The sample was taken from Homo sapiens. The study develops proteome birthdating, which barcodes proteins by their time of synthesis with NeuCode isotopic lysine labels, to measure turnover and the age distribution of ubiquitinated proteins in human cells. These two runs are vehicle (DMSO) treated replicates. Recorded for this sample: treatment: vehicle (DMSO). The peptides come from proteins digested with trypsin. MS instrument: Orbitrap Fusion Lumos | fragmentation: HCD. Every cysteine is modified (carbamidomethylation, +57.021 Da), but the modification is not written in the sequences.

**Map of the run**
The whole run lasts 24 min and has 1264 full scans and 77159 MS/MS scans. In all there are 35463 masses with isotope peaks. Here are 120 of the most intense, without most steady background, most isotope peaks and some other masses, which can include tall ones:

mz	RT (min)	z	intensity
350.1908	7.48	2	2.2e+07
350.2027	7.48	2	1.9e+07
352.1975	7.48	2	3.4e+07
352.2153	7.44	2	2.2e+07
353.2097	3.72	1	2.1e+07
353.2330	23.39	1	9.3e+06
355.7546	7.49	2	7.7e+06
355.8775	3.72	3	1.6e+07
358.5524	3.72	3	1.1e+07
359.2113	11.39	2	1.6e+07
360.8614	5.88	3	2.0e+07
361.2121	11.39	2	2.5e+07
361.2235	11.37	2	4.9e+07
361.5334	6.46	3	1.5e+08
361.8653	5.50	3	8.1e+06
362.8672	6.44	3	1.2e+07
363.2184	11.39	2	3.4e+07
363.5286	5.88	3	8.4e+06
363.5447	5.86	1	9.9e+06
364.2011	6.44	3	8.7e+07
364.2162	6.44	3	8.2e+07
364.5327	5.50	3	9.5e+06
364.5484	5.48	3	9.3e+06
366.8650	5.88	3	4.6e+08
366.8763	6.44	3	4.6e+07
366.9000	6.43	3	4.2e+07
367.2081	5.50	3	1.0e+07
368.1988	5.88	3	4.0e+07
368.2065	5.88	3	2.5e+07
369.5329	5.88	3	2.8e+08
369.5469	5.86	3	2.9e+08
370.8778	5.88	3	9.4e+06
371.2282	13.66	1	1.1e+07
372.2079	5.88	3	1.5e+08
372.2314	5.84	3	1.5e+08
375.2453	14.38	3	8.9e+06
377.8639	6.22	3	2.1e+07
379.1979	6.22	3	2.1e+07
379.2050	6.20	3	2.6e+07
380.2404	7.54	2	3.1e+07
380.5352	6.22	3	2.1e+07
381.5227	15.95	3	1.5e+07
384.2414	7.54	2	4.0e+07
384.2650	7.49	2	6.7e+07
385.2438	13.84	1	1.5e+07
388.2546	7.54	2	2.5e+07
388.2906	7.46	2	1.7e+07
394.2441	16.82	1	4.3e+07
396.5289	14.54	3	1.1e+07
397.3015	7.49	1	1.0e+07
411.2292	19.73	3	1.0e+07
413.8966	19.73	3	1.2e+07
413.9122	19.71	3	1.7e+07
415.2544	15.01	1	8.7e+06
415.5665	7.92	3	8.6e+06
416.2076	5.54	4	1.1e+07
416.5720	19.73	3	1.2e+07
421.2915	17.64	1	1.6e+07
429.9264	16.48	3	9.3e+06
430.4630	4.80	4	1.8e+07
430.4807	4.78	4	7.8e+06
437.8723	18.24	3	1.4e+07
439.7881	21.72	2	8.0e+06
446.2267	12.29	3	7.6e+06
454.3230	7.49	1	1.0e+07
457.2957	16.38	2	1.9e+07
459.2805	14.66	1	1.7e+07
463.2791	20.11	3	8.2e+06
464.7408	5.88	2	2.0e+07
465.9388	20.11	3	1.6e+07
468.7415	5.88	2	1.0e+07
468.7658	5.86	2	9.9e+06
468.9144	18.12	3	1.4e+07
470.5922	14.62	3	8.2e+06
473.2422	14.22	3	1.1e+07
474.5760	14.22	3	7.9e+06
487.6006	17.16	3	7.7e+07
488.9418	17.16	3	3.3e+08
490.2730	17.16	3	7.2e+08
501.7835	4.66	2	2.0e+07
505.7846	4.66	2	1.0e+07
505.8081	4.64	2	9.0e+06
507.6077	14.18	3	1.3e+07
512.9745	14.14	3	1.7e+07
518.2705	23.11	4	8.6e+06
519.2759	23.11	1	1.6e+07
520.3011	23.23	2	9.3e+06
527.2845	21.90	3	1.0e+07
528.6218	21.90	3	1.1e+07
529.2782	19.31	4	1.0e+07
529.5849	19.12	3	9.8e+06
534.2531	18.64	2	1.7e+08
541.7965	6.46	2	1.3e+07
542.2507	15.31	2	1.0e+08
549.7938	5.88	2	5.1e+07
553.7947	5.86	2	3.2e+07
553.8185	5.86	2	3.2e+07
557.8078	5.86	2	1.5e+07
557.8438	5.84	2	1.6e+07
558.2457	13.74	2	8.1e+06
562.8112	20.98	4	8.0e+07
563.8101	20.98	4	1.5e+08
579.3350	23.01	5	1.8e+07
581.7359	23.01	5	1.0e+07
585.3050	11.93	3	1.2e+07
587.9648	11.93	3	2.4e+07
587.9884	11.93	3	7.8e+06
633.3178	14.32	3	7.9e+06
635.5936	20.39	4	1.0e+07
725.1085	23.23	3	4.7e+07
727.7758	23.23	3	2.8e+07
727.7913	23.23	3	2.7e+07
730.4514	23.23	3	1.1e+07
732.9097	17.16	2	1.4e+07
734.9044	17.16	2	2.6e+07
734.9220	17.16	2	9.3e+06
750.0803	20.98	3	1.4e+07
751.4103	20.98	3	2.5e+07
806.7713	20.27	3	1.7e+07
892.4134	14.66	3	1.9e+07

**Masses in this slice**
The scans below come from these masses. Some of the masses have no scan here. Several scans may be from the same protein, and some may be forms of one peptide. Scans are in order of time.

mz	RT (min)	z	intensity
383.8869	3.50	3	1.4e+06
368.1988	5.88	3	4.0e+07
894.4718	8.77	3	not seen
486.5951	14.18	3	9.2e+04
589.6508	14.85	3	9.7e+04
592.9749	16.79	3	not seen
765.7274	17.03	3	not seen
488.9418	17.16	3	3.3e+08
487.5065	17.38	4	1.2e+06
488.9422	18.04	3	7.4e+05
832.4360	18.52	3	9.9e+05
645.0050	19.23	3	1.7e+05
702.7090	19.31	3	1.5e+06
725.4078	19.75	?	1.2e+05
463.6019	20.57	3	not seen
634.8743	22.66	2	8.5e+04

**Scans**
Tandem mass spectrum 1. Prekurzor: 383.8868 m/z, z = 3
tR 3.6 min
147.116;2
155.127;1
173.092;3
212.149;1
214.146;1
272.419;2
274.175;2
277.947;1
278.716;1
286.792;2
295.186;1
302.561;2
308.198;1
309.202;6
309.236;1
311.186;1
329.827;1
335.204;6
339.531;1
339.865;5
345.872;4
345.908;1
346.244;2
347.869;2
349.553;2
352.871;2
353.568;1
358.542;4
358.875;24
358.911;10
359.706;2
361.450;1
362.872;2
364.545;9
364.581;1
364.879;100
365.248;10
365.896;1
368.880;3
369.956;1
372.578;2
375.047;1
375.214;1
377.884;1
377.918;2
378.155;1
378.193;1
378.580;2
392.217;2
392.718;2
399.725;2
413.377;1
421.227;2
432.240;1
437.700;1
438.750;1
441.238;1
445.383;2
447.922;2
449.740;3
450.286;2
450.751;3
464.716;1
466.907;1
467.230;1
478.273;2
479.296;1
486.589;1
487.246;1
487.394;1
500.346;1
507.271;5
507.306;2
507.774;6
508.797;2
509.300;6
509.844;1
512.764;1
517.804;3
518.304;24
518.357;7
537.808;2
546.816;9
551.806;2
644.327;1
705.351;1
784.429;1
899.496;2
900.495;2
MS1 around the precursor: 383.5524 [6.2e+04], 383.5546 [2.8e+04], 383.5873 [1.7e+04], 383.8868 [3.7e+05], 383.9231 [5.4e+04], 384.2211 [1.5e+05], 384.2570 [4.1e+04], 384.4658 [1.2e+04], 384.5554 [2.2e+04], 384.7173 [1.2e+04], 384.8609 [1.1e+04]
Sequence: no confident match

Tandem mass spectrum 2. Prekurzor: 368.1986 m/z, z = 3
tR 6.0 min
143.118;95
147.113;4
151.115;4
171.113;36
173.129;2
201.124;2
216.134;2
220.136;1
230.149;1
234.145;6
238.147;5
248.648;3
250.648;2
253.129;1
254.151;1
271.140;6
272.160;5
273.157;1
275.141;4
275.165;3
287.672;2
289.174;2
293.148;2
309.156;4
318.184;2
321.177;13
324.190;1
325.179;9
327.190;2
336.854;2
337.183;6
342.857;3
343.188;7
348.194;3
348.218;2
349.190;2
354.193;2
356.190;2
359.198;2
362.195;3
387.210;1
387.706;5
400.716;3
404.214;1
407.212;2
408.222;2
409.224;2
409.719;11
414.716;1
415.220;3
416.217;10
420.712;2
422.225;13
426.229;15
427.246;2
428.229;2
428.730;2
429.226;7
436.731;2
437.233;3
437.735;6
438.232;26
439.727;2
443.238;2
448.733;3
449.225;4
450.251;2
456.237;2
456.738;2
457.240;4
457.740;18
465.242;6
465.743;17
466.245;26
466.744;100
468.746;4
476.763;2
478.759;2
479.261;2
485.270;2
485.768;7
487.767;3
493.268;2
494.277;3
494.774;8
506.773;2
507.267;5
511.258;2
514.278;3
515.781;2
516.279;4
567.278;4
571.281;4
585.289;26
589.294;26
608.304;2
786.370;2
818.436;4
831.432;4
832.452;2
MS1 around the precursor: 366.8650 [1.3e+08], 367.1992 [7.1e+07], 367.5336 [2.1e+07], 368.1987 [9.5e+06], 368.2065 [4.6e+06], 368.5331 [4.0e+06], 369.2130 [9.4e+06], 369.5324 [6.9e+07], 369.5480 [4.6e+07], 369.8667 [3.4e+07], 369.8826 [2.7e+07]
Sequence: no peptide assigned

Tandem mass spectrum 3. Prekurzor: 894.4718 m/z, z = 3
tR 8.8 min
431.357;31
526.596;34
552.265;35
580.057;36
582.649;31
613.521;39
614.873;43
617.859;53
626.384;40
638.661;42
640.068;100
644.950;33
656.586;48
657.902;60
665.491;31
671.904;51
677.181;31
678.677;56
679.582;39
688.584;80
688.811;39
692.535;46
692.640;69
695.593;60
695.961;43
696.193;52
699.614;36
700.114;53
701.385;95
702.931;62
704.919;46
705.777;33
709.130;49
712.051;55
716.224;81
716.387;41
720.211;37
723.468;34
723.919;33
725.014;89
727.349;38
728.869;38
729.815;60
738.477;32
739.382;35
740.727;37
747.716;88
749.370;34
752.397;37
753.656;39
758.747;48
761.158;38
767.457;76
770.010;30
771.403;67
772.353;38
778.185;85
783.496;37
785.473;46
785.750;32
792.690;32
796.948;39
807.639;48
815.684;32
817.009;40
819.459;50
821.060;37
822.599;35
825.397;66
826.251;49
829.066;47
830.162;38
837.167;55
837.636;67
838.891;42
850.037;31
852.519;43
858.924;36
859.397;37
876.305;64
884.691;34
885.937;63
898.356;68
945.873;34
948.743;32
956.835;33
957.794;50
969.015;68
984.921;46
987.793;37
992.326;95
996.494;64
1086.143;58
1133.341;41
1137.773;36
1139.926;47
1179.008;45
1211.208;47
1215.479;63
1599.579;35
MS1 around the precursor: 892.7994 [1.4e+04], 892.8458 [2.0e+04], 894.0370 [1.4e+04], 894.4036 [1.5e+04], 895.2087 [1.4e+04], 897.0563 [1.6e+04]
Sequence: SELNLLVEK(+8.01)MDHVYGLSTVYLNK(+8.01)
Chance of being right: 0.20
Other contenders: SSTVTEAPIAVVTSRTSEVYVWGGGK (prob. 0.15); none of these (prob. 0.65)
More than one peptide fits the precursor and some of the fragments.
From: Microtubule-actin cross-linking factor 1, isoforms 1/2/3/4/5 (MACF1, Q9UPN3), if the peptide is right
Annotation (best match): 701.39 y(12)²⁺ | 969.02 b(17)²⁺

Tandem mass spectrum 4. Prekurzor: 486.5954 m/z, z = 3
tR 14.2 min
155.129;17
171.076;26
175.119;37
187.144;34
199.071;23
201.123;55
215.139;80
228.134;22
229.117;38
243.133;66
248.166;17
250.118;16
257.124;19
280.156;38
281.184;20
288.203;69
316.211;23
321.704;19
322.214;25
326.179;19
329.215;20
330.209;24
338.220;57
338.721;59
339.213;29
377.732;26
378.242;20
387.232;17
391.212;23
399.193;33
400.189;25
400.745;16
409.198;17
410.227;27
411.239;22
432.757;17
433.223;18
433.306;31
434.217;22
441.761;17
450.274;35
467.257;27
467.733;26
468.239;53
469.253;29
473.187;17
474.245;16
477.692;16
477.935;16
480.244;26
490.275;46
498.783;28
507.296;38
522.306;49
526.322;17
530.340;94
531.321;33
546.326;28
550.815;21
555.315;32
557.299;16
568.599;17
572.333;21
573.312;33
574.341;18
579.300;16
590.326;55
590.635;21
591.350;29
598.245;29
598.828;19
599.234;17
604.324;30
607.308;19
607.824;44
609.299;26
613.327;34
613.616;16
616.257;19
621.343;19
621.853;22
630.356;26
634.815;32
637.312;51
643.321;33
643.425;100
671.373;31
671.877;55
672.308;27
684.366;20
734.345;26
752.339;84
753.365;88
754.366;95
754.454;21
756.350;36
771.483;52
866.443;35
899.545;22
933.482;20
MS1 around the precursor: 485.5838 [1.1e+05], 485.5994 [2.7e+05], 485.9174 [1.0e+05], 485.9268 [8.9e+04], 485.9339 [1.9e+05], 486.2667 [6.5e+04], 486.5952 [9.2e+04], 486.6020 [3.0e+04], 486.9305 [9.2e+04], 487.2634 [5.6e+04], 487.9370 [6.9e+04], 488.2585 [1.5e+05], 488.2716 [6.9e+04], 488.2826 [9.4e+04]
Sequence: ESDLNGAQIK(+114.04)LR
Chance of being right: 0.99
Other contenders: none found
From: Lamin-B1 (LMNB1, P20700)
Annotation: 175.12 y(1) | 288.20 y(2) | 530.34 y(3) | 643.43 y(4) | 322.21 y(4)²⁺ | 771.48 y(5) | 899.55 y(7) | 450.27 y(7)²⁺ | 507.30 y(8)²⁺ | 616.26 b(6) | 754.45 y(5)-NH3 | 377.73 y(5)-NH3²⁺ | 441.76 y(7)-NH3²⁺ | 498.78 y(8)-NH3²⁺ | 199.07 b(2)-H2O | 598.25 b(6)-H2O | 599.23 b(6)-NH3 | 257.12 internal GAQ

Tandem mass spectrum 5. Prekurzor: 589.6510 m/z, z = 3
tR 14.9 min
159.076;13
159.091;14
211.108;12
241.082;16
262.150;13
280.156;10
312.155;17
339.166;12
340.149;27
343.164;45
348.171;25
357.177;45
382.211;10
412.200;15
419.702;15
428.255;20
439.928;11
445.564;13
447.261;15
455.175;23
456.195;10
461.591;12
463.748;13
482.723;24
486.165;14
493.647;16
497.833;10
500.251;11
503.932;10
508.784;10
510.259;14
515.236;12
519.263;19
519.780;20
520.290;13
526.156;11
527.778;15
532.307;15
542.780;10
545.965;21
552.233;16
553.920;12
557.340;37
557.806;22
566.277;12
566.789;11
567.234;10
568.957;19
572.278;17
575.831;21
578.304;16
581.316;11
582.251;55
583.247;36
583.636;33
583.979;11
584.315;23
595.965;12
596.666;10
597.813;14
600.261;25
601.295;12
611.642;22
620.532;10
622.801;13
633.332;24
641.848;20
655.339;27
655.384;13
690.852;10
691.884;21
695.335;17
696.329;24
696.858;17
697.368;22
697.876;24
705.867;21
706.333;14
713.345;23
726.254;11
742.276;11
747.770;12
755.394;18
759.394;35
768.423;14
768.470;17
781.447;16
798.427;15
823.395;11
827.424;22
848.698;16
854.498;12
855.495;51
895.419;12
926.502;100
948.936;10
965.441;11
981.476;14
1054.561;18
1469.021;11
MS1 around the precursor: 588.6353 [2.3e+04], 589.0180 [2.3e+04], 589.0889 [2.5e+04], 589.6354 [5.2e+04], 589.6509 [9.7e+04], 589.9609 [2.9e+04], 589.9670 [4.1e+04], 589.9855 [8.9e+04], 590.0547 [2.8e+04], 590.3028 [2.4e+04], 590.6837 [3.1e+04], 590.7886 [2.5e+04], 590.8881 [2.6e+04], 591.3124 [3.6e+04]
Sequence: VLEAQANTGGIIDTATGK(+8.01)
Chance of being right: 0.20
Other contenders: LMAGASPTRTHQLLDR (prob. 0.05); none of these (prob. 0.75)
More than one peptide fits the precursor and some of the fragments.
From: Microtubule-actin cross-linking factor 1, isoforms 1/2/3/4/5 (MACF1, Q9UPN3), if the peptide is right
Annotation (best match): 578.30 y(12)²⁺ | 827.42 b(8) | 1054.56 b(11) | 583.64 p-H2O³⁺ | 583.98 p-NH3³⁺

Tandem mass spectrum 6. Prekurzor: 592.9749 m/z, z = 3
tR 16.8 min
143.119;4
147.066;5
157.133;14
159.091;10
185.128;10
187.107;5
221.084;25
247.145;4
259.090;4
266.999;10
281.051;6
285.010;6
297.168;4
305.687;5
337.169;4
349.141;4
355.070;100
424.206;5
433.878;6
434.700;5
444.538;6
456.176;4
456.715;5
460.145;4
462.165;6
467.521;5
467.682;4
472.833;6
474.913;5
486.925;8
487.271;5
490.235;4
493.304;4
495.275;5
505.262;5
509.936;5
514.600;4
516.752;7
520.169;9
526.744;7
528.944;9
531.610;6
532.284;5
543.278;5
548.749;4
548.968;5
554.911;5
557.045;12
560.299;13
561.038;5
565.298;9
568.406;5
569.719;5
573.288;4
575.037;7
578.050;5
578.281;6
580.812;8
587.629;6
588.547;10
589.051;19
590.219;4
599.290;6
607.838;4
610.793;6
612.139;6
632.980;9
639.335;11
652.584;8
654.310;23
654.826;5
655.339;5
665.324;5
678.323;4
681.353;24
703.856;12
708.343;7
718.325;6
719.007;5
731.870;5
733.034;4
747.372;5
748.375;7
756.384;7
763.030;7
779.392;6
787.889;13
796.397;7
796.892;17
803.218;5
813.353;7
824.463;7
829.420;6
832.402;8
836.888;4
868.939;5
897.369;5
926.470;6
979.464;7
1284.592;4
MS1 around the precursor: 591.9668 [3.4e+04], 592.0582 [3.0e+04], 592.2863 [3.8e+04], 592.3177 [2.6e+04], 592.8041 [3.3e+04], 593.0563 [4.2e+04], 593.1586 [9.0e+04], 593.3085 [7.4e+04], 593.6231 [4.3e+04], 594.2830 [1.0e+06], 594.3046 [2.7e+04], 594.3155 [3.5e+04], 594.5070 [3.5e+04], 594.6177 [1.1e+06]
Sequence: LAWVSHDSTVSVADASK(+4.03)
Chance of being right: 0.50
Other contenders: none of these (prob. 0.50)
From: Actin-related protein 2/3 complex subunit 1A (ARPC1A, Q92747), if the peptide is right
Annotation: 495.28 y(5) | 654.31 y(13)²⁺ | 703.86 y(14)²⁺ | 796.89 y(15)²⁺ | 832.40 y(16)²⁺ | 185.13 b(2) | 787.89 y(15)-H2O²⁺ | 979.46 b(9)-H2O | 490.24 b(9)-H2O²⁺ | 157.13 a(2) | 159.09 Imm-W

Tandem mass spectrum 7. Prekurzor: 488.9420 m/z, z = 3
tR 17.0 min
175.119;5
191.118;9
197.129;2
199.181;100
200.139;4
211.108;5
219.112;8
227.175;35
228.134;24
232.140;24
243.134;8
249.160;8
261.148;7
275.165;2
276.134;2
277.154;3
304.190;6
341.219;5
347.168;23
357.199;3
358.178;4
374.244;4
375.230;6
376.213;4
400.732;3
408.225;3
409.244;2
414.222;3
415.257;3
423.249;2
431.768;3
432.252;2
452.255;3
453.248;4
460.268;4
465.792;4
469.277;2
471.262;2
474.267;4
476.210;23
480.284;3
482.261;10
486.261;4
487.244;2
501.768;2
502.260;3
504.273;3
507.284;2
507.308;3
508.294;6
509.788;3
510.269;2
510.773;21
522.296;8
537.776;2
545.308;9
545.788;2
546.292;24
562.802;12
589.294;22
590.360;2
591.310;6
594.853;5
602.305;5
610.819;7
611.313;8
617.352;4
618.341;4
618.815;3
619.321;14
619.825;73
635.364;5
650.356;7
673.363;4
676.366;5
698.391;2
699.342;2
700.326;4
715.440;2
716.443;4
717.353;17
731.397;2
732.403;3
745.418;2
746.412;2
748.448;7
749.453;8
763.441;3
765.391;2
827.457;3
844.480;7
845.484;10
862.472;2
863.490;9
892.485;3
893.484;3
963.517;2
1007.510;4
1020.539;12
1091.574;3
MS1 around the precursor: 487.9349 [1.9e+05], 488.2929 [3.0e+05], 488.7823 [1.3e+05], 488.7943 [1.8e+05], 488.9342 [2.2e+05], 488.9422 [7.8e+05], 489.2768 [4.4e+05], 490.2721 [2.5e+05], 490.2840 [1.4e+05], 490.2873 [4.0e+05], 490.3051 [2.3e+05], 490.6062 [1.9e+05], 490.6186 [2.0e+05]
Sequence: no confident match

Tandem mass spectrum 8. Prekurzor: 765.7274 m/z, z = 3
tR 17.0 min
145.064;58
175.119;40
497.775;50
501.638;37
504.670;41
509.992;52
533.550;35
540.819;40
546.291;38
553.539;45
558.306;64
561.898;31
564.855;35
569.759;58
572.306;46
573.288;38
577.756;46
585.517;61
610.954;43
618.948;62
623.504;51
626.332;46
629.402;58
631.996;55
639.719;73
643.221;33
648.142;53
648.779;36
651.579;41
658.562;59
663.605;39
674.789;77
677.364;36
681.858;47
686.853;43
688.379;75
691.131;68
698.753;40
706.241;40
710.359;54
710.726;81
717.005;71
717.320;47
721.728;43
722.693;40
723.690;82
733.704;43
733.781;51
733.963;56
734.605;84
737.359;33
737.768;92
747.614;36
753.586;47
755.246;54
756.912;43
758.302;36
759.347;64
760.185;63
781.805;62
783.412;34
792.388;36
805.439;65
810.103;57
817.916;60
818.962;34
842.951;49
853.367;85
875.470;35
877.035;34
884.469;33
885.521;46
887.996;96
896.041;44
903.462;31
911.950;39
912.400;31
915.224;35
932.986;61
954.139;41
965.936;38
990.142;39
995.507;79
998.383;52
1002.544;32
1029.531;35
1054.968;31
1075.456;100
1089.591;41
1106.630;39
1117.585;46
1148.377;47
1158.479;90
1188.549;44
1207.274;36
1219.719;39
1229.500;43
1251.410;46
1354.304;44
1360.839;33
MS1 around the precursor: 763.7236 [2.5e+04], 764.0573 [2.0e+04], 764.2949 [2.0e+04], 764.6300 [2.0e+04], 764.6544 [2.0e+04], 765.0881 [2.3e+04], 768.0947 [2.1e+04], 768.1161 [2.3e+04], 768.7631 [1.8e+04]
Sequence: ELMM(+15.99)GVLGPLSIDPNMLNAQK(+8.01)
Chance of being right: 0.20
Other contenders: ELMMGVLGPLSIDPNM(+15.99)LNAQK(+8.01) (prob. 0.15); ELM(+15.99)MGVLGPLSIDPNMLNAQK(+8.01) (prob. 0.10); none of these (prob. 0.55)
The site of the modification is ambiguous.
From: Microtubule-actin cross-linking factor 1, isoforms 1/2/3/4/5 (MACF1, Q9UPN3), if the peptide is right
Annotation (best match): 888.00 y(17)²⁺ | 783.41 b(8)-CH4SO

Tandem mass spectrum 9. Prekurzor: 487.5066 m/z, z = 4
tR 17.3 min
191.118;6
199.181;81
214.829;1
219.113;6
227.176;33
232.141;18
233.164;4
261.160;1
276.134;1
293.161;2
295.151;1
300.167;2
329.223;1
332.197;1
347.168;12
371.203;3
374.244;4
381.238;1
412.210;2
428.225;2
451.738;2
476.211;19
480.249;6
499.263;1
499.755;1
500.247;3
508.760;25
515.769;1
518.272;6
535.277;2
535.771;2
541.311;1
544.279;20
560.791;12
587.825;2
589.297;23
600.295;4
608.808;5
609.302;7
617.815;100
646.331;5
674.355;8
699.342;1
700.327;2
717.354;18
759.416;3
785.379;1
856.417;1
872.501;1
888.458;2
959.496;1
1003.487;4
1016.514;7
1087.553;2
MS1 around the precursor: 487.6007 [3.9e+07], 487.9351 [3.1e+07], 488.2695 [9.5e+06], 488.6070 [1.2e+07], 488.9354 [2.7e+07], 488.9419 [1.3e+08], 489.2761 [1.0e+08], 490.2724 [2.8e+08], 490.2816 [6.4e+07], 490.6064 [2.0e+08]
Sequence: not identified

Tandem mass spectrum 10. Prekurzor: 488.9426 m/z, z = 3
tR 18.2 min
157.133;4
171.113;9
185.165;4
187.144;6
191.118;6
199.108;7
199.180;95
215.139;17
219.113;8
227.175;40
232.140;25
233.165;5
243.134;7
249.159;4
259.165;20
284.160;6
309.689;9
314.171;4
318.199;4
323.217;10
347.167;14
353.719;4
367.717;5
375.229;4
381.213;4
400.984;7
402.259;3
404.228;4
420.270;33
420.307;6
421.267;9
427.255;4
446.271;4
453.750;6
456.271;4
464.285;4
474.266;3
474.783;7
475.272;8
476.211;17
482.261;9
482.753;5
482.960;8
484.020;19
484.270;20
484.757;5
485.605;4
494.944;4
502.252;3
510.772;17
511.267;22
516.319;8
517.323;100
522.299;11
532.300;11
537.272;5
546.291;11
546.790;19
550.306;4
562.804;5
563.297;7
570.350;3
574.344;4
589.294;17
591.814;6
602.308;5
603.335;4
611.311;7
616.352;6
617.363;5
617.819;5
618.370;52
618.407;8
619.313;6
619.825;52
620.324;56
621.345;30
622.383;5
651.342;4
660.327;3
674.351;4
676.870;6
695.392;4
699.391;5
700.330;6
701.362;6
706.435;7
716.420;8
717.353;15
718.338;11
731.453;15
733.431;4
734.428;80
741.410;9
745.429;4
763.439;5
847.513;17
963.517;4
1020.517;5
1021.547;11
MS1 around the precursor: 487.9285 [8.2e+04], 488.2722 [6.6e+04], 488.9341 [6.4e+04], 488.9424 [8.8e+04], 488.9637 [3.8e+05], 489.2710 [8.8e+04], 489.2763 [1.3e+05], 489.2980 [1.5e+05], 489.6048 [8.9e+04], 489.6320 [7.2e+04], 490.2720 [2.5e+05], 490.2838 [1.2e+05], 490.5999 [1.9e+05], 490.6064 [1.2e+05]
Sequence: not identified

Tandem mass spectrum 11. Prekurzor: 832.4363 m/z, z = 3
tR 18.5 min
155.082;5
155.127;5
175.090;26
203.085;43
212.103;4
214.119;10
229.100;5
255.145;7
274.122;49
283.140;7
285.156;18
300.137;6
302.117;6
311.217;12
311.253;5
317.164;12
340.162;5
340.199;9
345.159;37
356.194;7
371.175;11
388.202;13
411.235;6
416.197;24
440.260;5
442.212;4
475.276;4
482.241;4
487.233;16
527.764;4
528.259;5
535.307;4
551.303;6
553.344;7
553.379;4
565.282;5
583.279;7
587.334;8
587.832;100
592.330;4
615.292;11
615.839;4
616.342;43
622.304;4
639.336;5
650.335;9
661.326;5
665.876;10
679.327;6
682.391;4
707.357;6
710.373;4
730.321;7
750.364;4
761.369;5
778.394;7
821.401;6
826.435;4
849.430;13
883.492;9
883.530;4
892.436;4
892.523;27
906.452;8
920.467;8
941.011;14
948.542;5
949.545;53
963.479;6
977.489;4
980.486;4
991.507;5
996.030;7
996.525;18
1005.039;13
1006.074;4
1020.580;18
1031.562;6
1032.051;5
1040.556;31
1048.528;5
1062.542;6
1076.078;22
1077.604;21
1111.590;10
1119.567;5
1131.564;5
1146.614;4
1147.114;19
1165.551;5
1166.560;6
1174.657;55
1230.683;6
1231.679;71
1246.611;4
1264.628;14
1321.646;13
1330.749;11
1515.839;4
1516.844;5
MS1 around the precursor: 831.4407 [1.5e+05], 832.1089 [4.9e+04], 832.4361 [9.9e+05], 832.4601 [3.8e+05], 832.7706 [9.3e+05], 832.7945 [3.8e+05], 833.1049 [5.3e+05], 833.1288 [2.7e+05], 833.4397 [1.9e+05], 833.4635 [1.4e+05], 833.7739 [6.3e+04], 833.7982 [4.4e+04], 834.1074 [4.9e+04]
Sequence: no confident match

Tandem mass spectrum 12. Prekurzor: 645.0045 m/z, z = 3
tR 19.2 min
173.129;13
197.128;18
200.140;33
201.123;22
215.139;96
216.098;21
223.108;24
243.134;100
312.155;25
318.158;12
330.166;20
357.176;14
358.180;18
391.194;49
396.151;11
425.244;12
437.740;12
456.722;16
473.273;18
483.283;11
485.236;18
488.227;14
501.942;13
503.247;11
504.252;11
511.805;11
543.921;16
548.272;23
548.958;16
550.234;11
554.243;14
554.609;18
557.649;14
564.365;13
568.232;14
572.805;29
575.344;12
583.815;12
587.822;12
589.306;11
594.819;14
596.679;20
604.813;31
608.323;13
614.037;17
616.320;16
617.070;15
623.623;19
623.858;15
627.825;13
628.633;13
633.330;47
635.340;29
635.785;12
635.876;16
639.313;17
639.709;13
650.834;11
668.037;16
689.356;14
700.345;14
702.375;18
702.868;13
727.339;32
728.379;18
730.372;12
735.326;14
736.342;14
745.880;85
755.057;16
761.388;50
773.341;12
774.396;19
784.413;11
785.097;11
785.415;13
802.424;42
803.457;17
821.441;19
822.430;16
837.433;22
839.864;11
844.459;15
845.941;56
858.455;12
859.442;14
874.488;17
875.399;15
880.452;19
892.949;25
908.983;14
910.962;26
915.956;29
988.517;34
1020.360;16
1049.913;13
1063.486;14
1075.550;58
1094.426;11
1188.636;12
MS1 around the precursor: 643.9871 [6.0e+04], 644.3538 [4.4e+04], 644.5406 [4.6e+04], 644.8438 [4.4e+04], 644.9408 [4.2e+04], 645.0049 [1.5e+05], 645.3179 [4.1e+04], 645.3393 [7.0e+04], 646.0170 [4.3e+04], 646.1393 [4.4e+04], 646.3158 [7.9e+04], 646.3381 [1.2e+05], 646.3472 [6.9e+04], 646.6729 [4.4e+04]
Sequence: IESLSSQLSNLQK(+114.04)ESR
Chance of being right: 0.99
Other contenders: none found
From: Lamin-B1 (LMNB1, P20700)
Annotation: 391.19 y(3) | 633.33 y(4) | 761.39 y(5) | 437.74 y(6)²⁺ | 988.52 y(7) | 1075.55 y(8) | 1188.64 y(9) | 594.82 y(9)²⁺ | 702.38 y(11)²⁺ | 745.88 y(12)²⁺ | 802.42 y(13)²⁺ | 845.94 y(14)²⁺ | 243.13 b(2) | 330.17 b(3) | 858.46 b(8) | 837.43 y(14)-NH3²⁺ | 312.16 b(3)-H2O | 425.24 b(4)-H2O | 215.14 a(2)

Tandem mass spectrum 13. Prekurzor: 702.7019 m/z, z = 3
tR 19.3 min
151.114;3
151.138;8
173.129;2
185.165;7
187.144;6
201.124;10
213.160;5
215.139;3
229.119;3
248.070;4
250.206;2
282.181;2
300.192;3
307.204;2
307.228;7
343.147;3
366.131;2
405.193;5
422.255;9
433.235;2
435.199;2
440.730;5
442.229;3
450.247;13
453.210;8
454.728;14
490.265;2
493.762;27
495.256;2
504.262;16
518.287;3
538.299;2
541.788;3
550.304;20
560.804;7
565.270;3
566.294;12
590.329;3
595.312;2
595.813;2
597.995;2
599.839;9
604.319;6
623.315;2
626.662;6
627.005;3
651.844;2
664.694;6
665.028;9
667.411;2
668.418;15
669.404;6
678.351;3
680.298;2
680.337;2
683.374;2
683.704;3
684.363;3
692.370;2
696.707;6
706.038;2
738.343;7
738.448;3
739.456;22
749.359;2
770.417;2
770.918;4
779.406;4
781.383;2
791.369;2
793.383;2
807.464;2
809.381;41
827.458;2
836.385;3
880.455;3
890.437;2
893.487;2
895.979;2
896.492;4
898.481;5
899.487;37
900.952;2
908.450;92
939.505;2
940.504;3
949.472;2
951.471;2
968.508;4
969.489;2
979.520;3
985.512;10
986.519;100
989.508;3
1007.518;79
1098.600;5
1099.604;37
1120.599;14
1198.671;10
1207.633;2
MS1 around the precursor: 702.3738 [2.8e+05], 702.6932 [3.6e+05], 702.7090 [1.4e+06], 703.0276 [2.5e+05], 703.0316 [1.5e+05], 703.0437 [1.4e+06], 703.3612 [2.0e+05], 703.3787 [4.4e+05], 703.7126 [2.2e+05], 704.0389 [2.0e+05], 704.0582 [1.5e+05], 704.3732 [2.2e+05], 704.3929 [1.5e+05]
Sequence: unknown

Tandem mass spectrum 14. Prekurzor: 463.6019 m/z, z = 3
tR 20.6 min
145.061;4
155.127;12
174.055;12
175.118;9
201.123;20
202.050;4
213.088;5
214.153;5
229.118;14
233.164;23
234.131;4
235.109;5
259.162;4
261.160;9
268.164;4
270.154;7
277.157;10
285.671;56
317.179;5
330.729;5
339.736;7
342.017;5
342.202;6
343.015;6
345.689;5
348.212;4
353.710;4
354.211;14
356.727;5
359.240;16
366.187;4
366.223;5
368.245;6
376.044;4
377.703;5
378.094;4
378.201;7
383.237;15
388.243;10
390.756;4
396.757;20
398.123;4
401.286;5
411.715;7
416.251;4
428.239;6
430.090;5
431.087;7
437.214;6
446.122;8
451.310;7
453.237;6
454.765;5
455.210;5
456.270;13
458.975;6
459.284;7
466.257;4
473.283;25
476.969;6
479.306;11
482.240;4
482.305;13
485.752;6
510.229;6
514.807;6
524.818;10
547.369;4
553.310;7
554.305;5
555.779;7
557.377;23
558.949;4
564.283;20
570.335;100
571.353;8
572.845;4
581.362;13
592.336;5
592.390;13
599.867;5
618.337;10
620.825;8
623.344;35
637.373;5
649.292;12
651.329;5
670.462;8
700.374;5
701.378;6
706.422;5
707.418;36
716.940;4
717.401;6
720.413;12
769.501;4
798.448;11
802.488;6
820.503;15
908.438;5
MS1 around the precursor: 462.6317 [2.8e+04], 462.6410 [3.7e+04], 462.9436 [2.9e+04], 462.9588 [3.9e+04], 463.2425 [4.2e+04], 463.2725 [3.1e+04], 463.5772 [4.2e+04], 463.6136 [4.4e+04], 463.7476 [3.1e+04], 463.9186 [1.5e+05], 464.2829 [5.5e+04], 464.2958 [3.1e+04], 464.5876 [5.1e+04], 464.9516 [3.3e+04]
Sequence: unknown

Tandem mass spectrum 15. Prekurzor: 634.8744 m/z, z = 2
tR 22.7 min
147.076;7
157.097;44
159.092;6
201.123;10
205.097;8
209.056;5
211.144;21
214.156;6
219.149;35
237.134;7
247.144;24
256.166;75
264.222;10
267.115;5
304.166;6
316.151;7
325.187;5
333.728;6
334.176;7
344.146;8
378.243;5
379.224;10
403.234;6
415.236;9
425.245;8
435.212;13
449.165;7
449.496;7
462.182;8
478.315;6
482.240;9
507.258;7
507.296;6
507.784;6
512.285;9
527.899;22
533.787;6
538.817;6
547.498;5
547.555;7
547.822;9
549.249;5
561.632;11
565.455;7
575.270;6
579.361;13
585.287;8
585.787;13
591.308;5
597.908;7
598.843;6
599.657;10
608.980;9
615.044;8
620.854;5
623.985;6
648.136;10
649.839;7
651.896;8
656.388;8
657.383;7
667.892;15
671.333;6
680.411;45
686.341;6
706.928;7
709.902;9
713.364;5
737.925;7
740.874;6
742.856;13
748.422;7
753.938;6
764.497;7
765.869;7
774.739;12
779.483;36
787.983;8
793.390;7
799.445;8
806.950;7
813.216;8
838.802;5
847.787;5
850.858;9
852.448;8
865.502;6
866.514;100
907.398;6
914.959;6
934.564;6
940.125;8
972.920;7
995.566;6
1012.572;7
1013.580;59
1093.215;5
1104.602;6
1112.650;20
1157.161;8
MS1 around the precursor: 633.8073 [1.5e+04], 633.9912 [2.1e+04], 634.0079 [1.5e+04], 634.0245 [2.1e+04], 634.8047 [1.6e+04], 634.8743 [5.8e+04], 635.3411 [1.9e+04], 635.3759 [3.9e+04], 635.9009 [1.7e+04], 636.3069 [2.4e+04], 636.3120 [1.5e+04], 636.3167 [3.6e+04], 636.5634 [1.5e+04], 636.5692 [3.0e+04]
Sequence: GVVFSVTTVDLK(+4.03)
Chance of being right: 0.99
Other contenders: none found
From: Chloride intracellular channel protein 4 (CLIC4, Q9Y696)
Annotation: 264.22 y(2) | 478.32 y(4) | 579.36 y(5) | 680.41 y(6) | 779.48 y(7) | 866.51 y(8) | 1013.58 y(9) | 507.30 y(9)²⁺ | 1112.65 y(10) | 157.10 b(2) | 256.17 b(3) | 403.23 b(4) | 425.25 y(8)-NH3²⁺ | 995.57 y(9)-H2O | 547.82 y(10)-H2O²⁺ | 316.15 internal TVD | 334.18 internal VFS

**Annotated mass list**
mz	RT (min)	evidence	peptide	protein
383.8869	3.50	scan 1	not assigned	-
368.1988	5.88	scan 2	not assigned	-
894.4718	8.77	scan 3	SELNLLVEK(+8.01)MDHVYGLSTVYLNK(+8.01) (only a guess)	MACF1, if the peptide is right
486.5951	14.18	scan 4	ESDLNGAQIK(+114.04)LR	LMNB1
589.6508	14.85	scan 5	VLEAQANTGGIIDTATGK(+8.01) (only a guess)	MACF1, if the peptide is right
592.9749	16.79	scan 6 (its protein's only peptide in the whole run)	LAWVSHDSTVSVADASK(+4.03) (only a guess)	ARPC1A, if the peptide is right (rests on one peptide)
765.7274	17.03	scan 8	ELMM(+15.99)GVLGPLSIDPNMLNAQK(+8.01) (only a guess)	MACF1, if the peptide is right
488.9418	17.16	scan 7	not assigned	-
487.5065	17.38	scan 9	not assigned	-
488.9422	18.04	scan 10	not assigned	-
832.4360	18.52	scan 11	not assigned	-
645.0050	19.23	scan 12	IESLSSQLSNLQK(+114.04)ESR	LMNB1
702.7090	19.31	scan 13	not assigned	-
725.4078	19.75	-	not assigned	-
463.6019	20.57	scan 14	not assigned	-
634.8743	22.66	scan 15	GVVFSVTTVDLK(+4.03)	CLIC4

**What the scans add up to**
- Scans 4 and 12: 2 peptides of Lamin-B1 (LMNB1, P20700). These scans cover residues 125-136 and 300-315 of its 586 residues.